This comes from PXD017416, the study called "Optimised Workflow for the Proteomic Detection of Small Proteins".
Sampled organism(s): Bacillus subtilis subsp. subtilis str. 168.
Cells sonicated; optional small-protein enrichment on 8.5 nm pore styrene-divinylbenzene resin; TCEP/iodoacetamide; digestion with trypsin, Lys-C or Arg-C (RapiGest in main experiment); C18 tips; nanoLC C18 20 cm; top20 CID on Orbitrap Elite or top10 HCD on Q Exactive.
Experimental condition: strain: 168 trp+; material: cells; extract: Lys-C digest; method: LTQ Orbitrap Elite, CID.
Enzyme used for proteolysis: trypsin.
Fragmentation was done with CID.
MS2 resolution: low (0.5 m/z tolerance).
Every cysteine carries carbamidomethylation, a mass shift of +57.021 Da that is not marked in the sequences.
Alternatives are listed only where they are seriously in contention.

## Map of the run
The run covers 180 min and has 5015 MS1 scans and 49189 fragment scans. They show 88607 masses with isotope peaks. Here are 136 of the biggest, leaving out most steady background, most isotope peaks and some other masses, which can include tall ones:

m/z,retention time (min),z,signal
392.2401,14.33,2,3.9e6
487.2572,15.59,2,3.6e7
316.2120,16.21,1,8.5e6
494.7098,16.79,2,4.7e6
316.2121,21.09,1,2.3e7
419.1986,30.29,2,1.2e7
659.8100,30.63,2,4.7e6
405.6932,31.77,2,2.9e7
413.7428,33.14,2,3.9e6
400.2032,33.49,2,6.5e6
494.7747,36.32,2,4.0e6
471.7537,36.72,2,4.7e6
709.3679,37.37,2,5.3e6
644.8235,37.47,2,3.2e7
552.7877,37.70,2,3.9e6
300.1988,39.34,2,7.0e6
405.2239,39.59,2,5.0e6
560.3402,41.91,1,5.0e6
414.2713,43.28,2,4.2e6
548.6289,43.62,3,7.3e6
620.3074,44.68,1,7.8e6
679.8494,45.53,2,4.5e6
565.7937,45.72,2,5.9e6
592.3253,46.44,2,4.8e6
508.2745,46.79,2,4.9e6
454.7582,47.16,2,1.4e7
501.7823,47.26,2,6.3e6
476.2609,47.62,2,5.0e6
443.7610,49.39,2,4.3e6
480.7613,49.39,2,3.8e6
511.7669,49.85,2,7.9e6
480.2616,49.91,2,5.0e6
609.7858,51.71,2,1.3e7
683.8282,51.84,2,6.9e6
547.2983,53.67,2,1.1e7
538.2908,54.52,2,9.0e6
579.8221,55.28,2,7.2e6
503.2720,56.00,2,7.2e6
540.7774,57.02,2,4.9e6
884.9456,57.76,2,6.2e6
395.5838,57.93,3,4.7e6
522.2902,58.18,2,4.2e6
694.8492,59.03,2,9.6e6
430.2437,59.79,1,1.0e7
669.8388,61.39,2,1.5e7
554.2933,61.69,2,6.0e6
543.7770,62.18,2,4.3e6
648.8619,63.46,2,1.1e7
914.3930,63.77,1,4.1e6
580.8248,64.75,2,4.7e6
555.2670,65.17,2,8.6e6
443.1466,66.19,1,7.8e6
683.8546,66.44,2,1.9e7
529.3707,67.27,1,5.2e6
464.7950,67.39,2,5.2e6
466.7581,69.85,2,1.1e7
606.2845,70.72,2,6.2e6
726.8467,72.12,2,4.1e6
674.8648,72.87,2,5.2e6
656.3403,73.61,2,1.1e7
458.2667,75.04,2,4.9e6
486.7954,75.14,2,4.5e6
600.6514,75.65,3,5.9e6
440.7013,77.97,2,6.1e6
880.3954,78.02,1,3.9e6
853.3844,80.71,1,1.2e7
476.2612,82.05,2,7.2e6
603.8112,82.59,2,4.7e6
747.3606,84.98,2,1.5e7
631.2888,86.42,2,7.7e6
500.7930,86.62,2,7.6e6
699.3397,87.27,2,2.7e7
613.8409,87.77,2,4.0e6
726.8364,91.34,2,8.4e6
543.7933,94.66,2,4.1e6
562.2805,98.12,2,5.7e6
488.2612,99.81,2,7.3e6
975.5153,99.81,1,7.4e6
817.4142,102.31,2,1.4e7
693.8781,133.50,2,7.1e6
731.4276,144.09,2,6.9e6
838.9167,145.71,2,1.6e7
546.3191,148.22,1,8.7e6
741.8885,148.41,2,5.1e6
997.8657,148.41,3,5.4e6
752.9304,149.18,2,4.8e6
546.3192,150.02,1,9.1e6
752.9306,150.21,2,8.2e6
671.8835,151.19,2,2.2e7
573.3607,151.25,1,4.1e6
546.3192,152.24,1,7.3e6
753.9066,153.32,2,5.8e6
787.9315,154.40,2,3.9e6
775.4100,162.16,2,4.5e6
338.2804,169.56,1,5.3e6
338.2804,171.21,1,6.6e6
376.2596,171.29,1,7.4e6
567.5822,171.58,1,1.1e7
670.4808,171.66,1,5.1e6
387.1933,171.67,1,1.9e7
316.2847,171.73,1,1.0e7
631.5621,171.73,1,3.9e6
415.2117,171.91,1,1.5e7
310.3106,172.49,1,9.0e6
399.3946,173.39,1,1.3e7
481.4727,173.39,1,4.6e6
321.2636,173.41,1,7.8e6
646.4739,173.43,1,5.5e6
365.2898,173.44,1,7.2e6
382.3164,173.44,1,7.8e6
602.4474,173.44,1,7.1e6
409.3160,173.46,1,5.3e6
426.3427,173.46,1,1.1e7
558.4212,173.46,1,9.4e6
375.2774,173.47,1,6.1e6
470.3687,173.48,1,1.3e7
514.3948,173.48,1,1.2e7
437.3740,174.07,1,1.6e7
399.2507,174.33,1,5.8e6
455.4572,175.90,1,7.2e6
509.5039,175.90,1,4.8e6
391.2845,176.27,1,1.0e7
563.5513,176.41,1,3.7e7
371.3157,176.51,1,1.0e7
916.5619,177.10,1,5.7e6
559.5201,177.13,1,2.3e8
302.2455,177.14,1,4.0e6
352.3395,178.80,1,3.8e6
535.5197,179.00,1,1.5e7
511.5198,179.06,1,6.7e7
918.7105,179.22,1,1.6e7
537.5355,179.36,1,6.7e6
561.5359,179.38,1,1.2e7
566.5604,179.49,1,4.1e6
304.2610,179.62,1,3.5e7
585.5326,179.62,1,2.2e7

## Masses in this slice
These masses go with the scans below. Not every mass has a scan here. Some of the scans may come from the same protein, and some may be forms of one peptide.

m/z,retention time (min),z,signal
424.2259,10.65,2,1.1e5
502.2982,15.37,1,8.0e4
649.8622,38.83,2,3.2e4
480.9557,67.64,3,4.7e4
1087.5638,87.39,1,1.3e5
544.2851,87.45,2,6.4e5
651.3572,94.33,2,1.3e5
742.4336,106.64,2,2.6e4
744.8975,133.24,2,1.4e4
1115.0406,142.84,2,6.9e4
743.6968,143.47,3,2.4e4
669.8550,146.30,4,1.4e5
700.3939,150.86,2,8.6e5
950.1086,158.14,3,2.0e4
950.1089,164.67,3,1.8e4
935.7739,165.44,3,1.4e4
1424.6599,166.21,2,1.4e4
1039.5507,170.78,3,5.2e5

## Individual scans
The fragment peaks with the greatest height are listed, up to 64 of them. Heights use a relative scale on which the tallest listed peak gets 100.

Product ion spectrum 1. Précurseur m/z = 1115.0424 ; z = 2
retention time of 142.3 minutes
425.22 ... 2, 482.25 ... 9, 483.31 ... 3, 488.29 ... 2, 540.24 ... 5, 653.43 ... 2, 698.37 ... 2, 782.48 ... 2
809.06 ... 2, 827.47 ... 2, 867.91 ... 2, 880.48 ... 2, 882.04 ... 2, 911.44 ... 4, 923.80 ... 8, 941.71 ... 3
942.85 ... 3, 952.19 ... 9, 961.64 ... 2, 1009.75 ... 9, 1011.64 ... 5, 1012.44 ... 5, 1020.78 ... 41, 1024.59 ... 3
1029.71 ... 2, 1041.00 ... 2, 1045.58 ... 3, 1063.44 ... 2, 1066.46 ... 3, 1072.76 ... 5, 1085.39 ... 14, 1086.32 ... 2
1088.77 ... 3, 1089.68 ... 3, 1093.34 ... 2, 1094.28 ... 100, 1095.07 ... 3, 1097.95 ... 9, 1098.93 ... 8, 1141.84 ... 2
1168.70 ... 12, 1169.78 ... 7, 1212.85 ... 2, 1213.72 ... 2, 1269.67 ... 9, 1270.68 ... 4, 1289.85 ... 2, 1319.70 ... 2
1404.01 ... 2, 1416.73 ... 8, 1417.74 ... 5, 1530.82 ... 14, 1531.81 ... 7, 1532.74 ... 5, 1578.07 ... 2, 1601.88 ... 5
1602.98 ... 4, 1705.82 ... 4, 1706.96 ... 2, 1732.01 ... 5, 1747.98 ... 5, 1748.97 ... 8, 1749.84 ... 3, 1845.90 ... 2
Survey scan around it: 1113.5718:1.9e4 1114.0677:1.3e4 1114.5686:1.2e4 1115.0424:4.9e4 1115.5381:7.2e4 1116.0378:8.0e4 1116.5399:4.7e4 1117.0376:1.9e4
Peak annotations:
425.22,y(3)
482.25,y(4)
698.37,y(6)
827.47,y(7)
1088.77,b(10)
1747.98,b(16)
1705.82,y(16)-H2O
488.29,b(4)-H2O
483.31,y(4) 13C
Best match: (+43.01)-FPFAANGRALSLNETDGFMK
Probability: 35%

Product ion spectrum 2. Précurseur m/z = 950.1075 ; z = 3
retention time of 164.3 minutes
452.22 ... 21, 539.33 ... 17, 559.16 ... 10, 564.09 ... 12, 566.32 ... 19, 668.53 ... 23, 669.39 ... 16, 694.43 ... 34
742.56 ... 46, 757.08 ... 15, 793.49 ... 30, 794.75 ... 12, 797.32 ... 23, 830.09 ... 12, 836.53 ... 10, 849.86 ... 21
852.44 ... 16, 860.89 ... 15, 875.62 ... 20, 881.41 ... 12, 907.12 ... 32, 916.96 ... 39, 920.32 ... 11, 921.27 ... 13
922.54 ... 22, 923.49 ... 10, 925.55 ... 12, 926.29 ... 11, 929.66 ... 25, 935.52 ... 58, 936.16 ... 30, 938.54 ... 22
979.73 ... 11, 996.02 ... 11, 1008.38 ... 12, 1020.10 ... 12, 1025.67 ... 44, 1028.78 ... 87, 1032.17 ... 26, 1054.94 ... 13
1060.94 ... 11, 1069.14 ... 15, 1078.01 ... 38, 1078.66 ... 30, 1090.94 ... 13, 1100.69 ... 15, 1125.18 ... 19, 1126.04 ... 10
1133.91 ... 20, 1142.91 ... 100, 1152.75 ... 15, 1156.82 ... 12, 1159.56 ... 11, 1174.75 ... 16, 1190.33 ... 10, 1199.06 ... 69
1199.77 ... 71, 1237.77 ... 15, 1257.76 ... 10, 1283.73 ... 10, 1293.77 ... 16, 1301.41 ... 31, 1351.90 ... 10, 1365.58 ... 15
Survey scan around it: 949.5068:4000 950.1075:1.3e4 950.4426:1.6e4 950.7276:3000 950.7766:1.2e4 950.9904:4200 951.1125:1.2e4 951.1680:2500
Peak annotations:
539.33,y(5)
852.44,y(8)
1100.69,y(10)
1237.77,y(11)
742.56,y(13)^2+
907.12,y(16)^2+
935.52,y(17)^2+
1028.78,y(19)^2+
1078.01,y(20)^2+
1142.91,y(21)^2+
1199.06,y(22)^2+
1301.41,y(24)^2+
916.96,y(25)^3+
452.22,b(4)
694.43,b(6)
793.49,b(7)
922.54,b(8)
757.08,b(14)^2+
1351.90,b(25)^2+
1025.67,b(19)-H2O^2+
923.49,b(8) 13C
Best match: (+43.01)-GFGFIEVEGGDDVFVHFTAIEGDGYK
Probability: 85%

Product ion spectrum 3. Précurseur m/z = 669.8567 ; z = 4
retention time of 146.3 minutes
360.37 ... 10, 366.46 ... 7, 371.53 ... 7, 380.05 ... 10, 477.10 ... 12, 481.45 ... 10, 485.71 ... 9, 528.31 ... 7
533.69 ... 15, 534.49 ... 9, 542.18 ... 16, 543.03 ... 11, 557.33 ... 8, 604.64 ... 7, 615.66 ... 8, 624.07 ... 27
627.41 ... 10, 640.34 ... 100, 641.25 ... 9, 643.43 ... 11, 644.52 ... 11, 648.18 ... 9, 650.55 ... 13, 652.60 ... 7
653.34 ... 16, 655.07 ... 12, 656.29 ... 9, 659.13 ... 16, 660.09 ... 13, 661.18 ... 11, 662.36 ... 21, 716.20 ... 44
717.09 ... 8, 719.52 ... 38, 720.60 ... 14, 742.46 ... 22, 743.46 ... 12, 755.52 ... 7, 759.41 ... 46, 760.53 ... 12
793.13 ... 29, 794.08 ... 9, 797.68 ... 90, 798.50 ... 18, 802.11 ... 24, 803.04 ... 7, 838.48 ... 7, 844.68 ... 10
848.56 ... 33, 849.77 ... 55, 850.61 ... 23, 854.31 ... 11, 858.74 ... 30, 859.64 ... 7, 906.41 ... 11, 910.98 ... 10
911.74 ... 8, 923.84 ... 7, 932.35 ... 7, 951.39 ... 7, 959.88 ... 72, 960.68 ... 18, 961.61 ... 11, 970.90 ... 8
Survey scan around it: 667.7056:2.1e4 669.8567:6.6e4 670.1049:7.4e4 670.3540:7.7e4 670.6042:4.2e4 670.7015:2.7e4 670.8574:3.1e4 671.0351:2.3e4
Peak annotations:
662.36,y(6)
719.52,y(7)
360.37,y(7)^2+
848.56,y(8)
481.45,y(9)^2+
797.68,y(15)^2+
854.31,y(16)^2+
910.98,y(17)^2+
959.88,y(18)^2+
640.34,y(18)^3+
759.41,b(6)
802.11,b(14)^2+
858.74,b(15)^2+
528.31,b(4)-H2O
838.48,b(7)-H2O
624.07,y(12)^2+ or b(10)^2+
716.20,y(14)^2+ or b(12)^2+
720.60,y(7) 13C
760.53,b(6) 13C
Best match: QCRTNVPNIYAIGDIIEGPPLAHK
Probability: 99%

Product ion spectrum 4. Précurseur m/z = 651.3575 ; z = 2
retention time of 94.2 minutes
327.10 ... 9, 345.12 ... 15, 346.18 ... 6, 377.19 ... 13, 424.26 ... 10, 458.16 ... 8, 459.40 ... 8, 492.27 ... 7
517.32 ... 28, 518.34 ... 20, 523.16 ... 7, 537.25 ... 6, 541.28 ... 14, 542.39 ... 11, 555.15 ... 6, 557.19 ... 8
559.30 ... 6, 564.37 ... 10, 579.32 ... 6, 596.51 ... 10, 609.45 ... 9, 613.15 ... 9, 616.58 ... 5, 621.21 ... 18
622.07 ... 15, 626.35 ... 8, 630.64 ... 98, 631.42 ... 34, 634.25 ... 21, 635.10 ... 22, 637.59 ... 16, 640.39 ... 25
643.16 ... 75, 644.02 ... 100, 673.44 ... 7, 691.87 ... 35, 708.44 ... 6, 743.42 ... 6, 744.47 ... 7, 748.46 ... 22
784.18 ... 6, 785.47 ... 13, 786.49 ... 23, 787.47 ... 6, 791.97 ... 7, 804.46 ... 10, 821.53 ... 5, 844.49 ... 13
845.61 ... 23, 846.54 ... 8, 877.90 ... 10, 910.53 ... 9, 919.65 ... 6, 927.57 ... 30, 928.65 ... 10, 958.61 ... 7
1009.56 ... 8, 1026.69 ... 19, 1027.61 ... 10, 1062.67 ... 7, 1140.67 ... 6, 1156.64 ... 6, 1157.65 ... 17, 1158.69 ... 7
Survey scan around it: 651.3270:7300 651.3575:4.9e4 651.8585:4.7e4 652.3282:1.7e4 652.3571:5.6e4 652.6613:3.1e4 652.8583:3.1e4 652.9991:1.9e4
Peak annotations:
517.32,y(4)
743.42,y(6)
844.49,y(7)
345.12,b(3)
458.16,b(4)
559.30,b(5)
785.47,b(7)
327.10,b(3)-H2O
541.28,b(5)-H2O
1009.56,b(9)-H2O
Best match: (+43.01)-ETAITILNQQK
Probability: 85%

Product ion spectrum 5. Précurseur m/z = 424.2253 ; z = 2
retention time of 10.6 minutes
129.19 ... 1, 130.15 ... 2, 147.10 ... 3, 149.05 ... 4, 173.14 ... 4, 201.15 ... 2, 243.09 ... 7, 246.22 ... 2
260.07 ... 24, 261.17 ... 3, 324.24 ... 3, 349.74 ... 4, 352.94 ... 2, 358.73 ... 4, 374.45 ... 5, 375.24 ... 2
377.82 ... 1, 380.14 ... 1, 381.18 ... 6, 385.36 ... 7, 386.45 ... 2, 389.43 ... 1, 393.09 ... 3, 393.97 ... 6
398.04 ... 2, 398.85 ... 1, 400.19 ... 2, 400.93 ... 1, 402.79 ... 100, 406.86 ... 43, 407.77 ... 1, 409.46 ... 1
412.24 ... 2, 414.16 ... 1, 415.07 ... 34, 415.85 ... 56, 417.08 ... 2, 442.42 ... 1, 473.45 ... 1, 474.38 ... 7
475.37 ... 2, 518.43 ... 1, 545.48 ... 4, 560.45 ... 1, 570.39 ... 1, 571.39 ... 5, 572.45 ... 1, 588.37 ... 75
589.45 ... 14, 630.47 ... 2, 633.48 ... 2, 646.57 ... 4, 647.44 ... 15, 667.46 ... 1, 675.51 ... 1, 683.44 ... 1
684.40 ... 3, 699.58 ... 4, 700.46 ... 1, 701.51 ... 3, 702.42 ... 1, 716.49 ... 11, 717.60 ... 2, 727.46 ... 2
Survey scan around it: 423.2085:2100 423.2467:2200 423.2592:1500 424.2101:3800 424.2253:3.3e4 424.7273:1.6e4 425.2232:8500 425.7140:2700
Peak annotations:
147.10,y(1)
474.38,y(4)
588.37,y(5)
716.49,y(6)
358.73,y(6)^2+
260.07,b(2)
701.51,b(6)
571.39,y(5)-NH3
243.09,b(2)-NH3
684.40,b(6)-NH3
415.07,precursor-H2O^2+
475.37,y(4) 13C
572.45,y(5)-NH3 13C
589.45,y(5) 13C
702.42,b(6) 13C
717.60,y(6) 13C
Best match: MQNGK(+43.01)VK
Probability: 85%

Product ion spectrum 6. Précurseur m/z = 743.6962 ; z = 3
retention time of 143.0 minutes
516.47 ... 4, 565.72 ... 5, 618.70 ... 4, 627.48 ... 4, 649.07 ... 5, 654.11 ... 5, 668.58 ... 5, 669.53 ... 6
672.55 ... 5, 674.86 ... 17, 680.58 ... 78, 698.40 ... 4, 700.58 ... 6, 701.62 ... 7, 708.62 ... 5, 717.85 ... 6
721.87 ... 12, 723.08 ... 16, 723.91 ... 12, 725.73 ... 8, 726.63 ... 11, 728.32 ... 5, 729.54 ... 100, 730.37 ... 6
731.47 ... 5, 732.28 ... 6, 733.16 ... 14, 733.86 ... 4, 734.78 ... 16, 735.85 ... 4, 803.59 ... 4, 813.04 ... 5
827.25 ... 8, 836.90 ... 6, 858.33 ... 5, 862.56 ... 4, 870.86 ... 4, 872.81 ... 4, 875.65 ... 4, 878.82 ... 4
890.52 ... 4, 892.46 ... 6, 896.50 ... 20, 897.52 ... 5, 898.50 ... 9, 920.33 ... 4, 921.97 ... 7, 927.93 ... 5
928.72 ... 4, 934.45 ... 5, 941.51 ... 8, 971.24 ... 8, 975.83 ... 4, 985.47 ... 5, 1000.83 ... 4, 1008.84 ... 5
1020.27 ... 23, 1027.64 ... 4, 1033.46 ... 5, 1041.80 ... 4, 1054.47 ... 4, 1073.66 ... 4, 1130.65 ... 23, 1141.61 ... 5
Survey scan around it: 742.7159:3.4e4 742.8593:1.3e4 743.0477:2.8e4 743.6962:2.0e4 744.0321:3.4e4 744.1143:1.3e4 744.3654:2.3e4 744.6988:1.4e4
Peak annotations:
698.40,y(6)
941.51,y(8)
1054.47,y(9)
1141.61,y(10)
971.24,y(18)^2+
1020.27,y(19)^2+
680.58,y(19)^3+
Best match: (+43.01)-FPFAANGRALSLNETDGFMK
Probability: 90%

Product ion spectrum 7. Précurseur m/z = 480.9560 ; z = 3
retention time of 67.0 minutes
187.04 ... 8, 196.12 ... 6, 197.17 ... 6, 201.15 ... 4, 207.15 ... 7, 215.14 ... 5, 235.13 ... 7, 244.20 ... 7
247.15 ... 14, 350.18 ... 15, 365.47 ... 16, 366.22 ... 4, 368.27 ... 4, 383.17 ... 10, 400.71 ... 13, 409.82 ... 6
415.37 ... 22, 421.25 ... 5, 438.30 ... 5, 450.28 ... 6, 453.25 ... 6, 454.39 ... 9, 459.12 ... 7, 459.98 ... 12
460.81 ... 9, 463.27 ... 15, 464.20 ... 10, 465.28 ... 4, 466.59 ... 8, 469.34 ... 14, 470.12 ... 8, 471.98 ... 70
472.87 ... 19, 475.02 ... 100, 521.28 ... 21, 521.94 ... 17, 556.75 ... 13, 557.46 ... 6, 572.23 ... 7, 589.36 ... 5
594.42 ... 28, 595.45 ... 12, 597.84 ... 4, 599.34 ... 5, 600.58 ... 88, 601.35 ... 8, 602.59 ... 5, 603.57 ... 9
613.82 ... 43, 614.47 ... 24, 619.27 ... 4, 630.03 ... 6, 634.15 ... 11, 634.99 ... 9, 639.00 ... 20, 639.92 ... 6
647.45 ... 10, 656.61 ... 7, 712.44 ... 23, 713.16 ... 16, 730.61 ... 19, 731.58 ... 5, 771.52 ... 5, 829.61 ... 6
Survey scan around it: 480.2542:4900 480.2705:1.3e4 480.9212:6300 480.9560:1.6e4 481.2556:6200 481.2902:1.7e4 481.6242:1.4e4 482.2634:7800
Peak annotations:
730.61,y(7)
829.61,y(8)
415.37,y(8)^2+
471.98,y(9)^2+
521.28,y(10)^2+
556.75,y(11)^2+
600.58,y(12)^2+
400.71,y(12)^3+
383.17,b(4)-NH3
594.42,b(6)-H2O
603.57,b(12)-H2O^2+
639.00,b(13)-H2O^2+
475.02,precursor-H2O^3+
595.45,b(6)-H2O 13C
731.58,y(7) 13C
Best match: QISAVIVGADRIAK
Probability: 99%

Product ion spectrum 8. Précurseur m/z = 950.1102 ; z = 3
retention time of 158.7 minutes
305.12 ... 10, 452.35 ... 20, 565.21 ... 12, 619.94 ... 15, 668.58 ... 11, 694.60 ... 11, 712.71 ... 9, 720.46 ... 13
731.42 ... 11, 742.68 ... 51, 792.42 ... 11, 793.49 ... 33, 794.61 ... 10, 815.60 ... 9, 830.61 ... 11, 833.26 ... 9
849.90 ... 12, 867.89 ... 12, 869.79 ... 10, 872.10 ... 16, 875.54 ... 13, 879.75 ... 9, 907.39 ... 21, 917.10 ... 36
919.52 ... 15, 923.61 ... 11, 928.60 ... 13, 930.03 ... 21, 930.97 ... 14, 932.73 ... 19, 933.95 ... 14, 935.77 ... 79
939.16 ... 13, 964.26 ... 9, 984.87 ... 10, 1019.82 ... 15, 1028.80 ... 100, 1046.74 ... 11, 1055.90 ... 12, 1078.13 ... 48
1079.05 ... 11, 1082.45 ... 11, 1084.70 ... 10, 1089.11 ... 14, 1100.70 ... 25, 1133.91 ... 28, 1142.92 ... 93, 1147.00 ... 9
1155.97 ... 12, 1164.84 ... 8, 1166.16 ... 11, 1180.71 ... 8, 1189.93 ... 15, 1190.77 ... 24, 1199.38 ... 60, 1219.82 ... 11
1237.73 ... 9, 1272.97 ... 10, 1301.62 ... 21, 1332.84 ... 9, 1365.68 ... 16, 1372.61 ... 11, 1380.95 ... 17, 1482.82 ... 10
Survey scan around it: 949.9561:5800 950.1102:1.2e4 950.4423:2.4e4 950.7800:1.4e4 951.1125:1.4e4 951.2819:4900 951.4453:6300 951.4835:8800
The same precursor as scan 2, but 6 min earlier. Shared peaks include scan 2's y(13)^2+, y(16)^2+, y(17)^2+, y(19)^2+, y(20)^2+, y(21)^2+, y(22)^2+ and y(25)^3+.
Peak annotations:
668.58,y(6)
1100.70,y(10)
1237.73,y(11)
742.68,y(13)^2+
849.90,y(15)^2+
907.39,y(16)^2+
935.77,y(17)^2+
964.26,y(18)^2+
1028.80,y(19)^2+
1078.13,y(20)^2+
1142.92,y(21)^2+
1199.38,y(22)^2+
1272.97,y(23)^2+
917.10,y(25)^3+
305.12,b(3)
452.35,b(4)
565.21,b(5)
694.60,b(6)
793.49,b(7)
1365.68,b(13)
1155.97,b(21)^2+
794.61,b(7) 13C
Best match: (+43.01)-GFGFIEVEGGDDVFVHFTAIEGDGYK
Probability: 90%

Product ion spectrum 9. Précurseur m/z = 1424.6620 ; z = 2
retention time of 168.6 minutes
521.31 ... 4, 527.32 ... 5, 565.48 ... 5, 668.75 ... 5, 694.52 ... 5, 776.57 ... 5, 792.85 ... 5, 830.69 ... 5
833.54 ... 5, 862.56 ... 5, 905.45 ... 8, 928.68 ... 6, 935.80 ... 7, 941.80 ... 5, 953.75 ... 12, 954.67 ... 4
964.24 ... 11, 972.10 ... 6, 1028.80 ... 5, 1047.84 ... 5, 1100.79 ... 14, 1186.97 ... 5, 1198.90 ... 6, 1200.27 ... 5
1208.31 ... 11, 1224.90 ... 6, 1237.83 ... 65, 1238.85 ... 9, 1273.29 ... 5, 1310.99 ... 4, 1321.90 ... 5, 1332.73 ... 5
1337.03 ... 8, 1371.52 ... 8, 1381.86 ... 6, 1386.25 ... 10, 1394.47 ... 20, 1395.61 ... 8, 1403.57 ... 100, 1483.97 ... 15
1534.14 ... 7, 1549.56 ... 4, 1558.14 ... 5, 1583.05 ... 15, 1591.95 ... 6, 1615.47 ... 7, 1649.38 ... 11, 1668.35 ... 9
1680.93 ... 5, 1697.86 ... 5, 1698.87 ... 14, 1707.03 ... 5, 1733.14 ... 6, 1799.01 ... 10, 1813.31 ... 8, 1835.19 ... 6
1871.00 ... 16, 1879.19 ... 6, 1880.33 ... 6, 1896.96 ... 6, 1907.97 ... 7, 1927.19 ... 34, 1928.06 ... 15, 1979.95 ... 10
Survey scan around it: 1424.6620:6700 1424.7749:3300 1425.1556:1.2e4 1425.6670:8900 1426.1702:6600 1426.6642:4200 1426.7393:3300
Same neutral mass as scan 8, at another charge, but 10 min later. The peaks in common include that scan's b(5), b(6), y(10), y(11), y(18)^2+ and y(19)^2+.
Peak annotations:
953.75,y(9)
1100.79,y(10)
1237.83,y(11)
1337.03,y(12)
1483.97,y(13)
1583.05,y(14)
1927.19,y(18)
964.24,y(18)^2+
1028.80,y(19)^2+
565.48,b(5)
694.52,b(6)
776.57,b(7)-NH3
954.67,y(9) 13C
1238.85,y(11) 13C
1928.06,y(18) 13C
Best match: (+43.01)-GFGFIEVEGGDDVFVHFTAIEGDGYK
Probability: 75%

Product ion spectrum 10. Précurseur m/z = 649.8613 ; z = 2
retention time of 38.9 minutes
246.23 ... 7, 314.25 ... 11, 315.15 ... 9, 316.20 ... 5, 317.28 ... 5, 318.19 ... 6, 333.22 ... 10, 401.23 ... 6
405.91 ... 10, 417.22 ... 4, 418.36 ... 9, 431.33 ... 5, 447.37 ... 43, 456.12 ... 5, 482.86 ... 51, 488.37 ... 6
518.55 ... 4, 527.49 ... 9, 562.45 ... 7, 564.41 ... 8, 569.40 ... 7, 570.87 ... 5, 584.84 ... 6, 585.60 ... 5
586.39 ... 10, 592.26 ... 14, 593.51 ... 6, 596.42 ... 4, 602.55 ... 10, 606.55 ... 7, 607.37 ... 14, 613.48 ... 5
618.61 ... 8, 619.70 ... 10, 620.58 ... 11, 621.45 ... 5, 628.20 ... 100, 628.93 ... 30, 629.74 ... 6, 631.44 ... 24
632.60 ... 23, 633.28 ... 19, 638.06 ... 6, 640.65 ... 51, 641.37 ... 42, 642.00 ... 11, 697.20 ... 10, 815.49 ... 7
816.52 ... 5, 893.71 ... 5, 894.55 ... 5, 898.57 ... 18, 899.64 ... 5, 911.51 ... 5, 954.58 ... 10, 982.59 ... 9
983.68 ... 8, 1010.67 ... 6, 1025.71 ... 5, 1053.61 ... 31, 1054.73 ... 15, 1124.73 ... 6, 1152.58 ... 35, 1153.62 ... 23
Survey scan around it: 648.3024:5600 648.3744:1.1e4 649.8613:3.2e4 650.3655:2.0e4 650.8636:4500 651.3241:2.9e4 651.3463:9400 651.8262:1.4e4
Peak annotations:
246.23,y(2)
317.28,y(3)
602.55,y(6)
898.57,y(9)
1054.73,y(10)
401.23,b(3)
569.40,b(5)
405.91,b(7)^2+
911.51,b(8)
982.59,b(9)
1053.61,b(10)
527.49,b(10)^2+
1152.58,b(11)
954.58,a(9)
1124.73,a(11)
640.65,precursor-H2O^2+
899.64,y(9) 13C
1153.62,b(11) 13C
Best match: (+43.01)-SNRPAQLTAAVK
Probability: 60%

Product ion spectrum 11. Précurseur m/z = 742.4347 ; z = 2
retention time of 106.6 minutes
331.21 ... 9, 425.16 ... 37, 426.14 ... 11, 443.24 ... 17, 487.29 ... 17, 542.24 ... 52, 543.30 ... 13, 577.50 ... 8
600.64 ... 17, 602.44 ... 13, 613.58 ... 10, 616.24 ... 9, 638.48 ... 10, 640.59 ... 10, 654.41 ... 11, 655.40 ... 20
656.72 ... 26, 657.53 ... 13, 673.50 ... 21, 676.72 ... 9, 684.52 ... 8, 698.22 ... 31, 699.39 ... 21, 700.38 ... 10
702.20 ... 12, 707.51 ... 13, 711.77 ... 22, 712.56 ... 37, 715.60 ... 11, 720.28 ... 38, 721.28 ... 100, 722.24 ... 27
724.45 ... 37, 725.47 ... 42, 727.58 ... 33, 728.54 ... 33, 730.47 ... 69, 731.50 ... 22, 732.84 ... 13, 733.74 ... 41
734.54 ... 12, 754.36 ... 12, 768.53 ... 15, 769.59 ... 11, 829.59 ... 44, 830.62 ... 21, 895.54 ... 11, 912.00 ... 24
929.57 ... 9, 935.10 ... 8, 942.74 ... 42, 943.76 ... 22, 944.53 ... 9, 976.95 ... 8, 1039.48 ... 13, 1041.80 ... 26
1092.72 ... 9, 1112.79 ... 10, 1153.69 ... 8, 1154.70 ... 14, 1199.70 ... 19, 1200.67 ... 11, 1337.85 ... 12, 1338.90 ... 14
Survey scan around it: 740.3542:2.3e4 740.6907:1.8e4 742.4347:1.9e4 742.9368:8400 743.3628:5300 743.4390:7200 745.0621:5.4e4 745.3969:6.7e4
Against scan 7, this peptide measures about 43.01 Da heavier. Recurring here: that scan's y(7), y(8) and y(12)^2+.
Peak annotations:
331.21,y(3)
487.29,y(4)
602.44,y(5)
673.50,y(6)
730.47,y(7)
829.59,y(8)
942.74,y(9)
1041.80,y(10)
1112.79,y(11)
1199.70,y(12)
600.64,y(12)^2+
443.24,b(4)
542.24,b(5)
655.40,b(6)
754.36,b(7)
1153.69,b(11)
1337.85,b(13)
425.16,b(4)-H2O
638.48,b(6)-NH3
733.74,precursor-H2O^2+
543.30,b(5) 13C
731.50,y(7) 13C
830.62,y(8) 13C
943.76,y(9) 13C
1200.67,y(12) 13C
Best match: (+43.01)-QISAVIVGADRIAK
Probability: 90%

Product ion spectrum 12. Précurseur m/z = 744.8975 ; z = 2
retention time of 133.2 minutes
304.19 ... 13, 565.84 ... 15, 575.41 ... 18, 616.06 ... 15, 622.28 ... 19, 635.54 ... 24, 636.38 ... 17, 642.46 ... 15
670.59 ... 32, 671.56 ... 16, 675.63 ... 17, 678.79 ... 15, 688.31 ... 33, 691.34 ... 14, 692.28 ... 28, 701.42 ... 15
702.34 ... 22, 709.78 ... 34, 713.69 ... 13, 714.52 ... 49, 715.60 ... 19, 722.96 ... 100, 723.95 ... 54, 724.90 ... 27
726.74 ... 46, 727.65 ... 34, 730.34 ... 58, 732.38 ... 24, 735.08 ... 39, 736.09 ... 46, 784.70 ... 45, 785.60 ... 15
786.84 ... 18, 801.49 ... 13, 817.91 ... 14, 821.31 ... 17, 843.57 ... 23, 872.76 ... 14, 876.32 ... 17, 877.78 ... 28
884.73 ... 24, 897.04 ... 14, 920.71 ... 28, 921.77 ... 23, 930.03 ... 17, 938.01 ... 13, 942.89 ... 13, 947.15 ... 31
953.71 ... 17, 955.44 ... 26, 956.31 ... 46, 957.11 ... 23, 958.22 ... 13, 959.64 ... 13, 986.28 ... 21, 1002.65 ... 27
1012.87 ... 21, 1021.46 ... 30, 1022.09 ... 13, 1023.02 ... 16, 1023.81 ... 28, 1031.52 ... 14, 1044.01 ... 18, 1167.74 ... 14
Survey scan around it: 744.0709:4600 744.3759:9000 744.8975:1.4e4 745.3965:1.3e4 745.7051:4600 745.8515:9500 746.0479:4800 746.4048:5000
Peak annotations: no assignments
Best match: none found

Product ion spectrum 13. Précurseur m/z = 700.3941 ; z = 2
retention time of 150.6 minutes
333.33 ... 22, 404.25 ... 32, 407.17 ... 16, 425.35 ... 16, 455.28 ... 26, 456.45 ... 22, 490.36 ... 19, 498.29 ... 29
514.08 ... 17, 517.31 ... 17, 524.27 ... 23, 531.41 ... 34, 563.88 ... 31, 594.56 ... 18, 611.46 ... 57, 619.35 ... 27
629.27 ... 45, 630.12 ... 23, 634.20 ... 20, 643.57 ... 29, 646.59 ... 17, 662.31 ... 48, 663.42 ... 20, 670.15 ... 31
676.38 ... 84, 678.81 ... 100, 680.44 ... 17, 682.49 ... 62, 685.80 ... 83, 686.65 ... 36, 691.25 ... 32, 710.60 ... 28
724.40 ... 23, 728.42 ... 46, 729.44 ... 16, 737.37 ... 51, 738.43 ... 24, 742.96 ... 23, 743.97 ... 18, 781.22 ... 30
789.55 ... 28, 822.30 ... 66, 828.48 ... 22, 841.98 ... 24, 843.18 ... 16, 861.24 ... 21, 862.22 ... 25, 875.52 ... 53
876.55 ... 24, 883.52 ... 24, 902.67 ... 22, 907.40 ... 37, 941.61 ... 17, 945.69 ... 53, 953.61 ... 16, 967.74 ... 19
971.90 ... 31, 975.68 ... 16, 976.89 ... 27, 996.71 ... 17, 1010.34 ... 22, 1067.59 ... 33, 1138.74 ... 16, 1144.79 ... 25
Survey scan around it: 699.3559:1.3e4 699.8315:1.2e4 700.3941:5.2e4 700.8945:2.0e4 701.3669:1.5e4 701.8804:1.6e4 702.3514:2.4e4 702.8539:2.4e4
Peak annotations: no assignments
Best match: no confident match

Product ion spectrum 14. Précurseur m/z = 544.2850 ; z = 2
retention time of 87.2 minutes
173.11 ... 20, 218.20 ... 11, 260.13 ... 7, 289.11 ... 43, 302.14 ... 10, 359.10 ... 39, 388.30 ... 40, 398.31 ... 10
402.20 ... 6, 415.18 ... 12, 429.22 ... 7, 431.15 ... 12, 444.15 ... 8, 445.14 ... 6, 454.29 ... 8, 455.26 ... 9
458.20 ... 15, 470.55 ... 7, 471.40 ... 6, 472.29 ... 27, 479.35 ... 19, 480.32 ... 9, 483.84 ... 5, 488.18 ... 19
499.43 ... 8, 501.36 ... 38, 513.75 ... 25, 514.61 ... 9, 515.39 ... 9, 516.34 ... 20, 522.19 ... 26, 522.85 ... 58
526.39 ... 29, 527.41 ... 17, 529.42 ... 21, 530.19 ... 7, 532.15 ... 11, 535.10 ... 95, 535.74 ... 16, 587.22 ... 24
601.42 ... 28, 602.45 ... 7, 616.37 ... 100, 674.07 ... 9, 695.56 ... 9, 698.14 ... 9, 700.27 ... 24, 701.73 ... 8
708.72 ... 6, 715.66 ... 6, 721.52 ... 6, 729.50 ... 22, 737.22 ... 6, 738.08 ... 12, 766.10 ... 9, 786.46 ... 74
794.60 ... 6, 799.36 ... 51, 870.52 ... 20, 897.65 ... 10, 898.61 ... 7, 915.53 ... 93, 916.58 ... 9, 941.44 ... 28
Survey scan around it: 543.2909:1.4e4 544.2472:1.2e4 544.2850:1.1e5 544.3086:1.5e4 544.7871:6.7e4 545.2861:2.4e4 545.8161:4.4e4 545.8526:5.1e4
Peak annotations:
218.20,y(2)
289.11,y(3)
388.30,y(4)
501.36,y(5)
616.37,y(6)
729.50,y(7)
786.46,y(8)
915.53,y(9)
173.11,b(1)
302.14,b(2)
359.10,b(3)
472.29,b(4)
587.22,b(5)
700.27,b(6)
799.36,b(7)
870.52,b(8)
941.44,b(9)
454.29,b(4)-H2O
444.15,a(4)
535.10,precursor-H2O^2+
916.58,y(9) 13C
Best match: (+43.01)-EEGLDIVAAK
Probability: 90%

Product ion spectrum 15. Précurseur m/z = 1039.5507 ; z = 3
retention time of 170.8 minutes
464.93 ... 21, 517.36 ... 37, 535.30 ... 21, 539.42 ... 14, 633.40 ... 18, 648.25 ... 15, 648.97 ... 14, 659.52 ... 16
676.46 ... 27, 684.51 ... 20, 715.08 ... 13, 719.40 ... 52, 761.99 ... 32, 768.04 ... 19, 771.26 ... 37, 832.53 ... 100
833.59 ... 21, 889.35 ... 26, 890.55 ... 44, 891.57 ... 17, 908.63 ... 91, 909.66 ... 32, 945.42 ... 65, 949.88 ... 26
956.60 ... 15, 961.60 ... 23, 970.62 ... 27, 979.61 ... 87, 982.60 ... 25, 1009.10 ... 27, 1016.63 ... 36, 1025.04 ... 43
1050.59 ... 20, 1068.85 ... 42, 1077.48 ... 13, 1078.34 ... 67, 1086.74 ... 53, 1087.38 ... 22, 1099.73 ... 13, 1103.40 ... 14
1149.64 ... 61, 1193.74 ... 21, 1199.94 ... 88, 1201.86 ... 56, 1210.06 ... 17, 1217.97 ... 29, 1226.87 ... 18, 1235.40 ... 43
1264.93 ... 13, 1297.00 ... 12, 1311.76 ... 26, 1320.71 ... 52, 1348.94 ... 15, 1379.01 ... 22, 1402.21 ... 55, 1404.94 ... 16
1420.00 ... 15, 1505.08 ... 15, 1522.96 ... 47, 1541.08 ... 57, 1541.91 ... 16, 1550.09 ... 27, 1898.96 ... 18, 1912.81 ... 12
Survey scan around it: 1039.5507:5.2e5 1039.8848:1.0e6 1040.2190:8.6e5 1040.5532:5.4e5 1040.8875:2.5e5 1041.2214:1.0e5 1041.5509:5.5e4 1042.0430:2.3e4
Peak annotations:
908.63,y(8)
979.61,y(9)
1050.59,y(10)
1149.64,y(11)
648.97,y(12)^2+
771.26,y(14)^2+
1086.74,y(20)^2+
1199.94,y(22)^2+
1235.40,y(23)^2+
1402.21,y(26)^2+
535.30,b(5)
719.40,b(7)
832.53,b(8)
1016.63,b(10)
1348.94,b(13)
1210.06,b(23)^2+
890.55,y(8)-H2O
961.60,y(9)-H2O
1025.04,b(19)-H2O^2+
833.59,b(8) 13C
891.57,y(8)-H2O 13C
909.66,y(8) 13C
Best match: (+43.01)-IGTYGLAILANAFDIPFFVAAPLSTFDTK
Probability: 90%

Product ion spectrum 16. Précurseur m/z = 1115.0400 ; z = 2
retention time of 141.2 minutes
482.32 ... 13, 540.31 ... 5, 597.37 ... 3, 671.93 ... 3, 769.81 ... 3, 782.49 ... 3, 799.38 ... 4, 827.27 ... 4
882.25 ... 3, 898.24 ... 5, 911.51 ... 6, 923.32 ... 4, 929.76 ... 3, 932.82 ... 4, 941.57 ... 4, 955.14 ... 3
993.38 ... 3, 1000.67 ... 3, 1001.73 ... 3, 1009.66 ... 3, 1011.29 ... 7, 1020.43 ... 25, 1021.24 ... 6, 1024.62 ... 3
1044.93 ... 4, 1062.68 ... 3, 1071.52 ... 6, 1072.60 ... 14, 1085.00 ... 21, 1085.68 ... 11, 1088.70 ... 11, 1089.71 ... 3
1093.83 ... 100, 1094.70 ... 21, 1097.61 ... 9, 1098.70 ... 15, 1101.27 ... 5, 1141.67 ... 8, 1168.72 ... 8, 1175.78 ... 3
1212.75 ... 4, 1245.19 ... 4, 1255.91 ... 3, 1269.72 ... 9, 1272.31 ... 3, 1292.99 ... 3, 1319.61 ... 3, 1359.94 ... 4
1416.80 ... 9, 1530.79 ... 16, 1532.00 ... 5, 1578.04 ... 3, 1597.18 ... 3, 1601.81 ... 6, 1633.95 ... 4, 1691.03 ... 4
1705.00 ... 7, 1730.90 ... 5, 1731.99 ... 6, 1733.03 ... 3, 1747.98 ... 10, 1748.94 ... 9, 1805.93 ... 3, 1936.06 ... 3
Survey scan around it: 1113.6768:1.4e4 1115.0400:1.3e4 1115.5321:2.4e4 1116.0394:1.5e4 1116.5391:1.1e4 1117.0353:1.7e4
Same neutral mass as scan 6, at another charge, but 2 min earlier. Shared peaks include scan 6's y(8), y(10) and y(19)^2+.
Peak annotations:
482.32,y(4)
597.37,y(5)
941.57,y(8)
1141.67,y(10)
898.24,y(17)^2+
1020.43,y(19)^2+
1088.70,b(10)
1175.78,b(11)
1747.98,b(16)
1071.52,b(10)-NH3
1730.90,b(16)-NH3
1089.71,b(10) 13C
1731.99,b(16)-NH3 13C
1748.94,b(16) 13C
Best match: (+43.01)-FPFAANGRALSLNETDGFMK
Probability: 85%

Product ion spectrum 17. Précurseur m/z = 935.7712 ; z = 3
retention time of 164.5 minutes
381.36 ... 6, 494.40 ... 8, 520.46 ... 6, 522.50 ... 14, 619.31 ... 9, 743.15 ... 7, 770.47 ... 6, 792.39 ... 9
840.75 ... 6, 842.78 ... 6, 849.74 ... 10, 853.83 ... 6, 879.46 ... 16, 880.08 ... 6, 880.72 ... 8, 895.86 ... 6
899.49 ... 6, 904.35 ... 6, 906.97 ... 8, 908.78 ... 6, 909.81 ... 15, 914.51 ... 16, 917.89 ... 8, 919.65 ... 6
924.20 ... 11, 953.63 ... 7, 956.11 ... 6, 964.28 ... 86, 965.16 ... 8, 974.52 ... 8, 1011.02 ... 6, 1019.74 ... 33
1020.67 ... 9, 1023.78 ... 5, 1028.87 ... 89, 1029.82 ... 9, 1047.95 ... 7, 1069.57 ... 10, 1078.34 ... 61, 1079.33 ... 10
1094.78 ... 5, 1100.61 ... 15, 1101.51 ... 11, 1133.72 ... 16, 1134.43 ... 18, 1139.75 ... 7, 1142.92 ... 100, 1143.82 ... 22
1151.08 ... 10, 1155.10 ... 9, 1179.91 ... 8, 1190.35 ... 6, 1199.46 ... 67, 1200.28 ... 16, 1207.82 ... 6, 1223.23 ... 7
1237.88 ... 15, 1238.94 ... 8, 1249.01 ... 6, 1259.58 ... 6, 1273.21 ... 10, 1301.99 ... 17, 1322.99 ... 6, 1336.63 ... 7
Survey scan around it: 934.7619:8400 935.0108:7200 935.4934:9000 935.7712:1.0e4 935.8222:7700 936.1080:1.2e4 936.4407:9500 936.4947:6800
Relative to scan 2, this peptide measures about 43.01 Da lighter. Recurring here: that scan's y(10), y(11), y(16)^2+, y(19)^2+, y(20)^2+, y(21)^2+ and y(22)^2+. Moved by the same mass: that scan's b(8) to 879.46.
Peak annotations:
953.63,y(9)
1100.61,y(10)
1237.88,y(11)
1336.63,y(12)
792.39,y(14)^2+
849.74,y(15)^2+
906.97,y(16)^2+
964.28,y(18)^2+
1028.87,y(19)^2+
1078.34,y(20)^2+
1142.92,y(21)^2+
1199.46,y(22)^2+
879.46,b(8)
853.83,b(16)^2+
1134.43,b(21)^2+
1249.01,b(24)^2+
1019.74,y(19)-H2O^2+
381.36,a(4)
494.40,a(5)
1101.51,y(10) 13C
1238.94,y(11) 13C
Best match: GFGFIEVEGGDDVFVHFTAIEGDGYK
Probability: 99%

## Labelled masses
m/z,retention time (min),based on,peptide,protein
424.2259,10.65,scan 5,MQNGK(+43.01)VK,cspD
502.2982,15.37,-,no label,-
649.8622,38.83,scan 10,(+43.01)-SNRPAQLTAAVK (uncertain),"ywpF, if the peptide is right"
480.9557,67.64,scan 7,QISAVIVGADRIAK,mtnA
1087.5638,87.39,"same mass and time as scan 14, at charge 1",(+43.01)-EEGLDIVAAK,pdhD
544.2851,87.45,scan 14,(+43.01)-EEGLDIVAAK,pdhD
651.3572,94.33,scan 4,(+43.01)-ETAITILNQQK,mtnA
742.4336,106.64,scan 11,(+43.01)-QISAVIVGADRIAK,mtnA
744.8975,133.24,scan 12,no label,-
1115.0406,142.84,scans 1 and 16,(+43.01)-FPFAANGRALSLNETDGFMK,pdhD
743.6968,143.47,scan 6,(+43.01)-FPFAANGRALSLNETDGFMK,pdhD
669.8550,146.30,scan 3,QCRTNVPNIYAIGDIIEGPPLAHK,pdhD
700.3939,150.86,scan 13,no label,-
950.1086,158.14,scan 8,(+43.01)-GFGFIEVEGGDDVFVHFTAIEGDGYK,cspD
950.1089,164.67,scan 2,(+43.01)-GFGFIEVEGGDDVFVHFTAIEGDGYK,cspD
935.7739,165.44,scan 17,GFGFIEVEGGDDVFVHFTAIEGDGYK,cspD
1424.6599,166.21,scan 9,(+43.01)-GFGFIEVEGGDDVFVHFTAIEGDGYK (uncertain),"cspD, if the peptide is right"
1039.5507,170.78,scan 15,(+43.01)-IGTYGLAILANAFDIPFFVAAPLSTFDTK,mtnA

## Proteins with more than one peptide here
- Scans 2, 5, 8 and 17: 2 peptides of Cold shock protein CspD (cspD, P51777). These scans cover residues 1-7 and 14-39 of its 66 residues. Scan 9 may belong here too.
- Scans 3, 6, 14 and 16: 3 peptides of Dihydrolipoyl dehydrogenase (pdhD, P21880). These scans cover residues 302-325 and 371-400 of its 470 residues. Scan 1 may belong here too.
- Scans 4, 7, 11 and 15: 3 peptides of Methylthioribose-1-phosphate isomerase (mtnA, O31662). These scans cover residues 15-25, 231-244 and 252-280 of its 353 residues.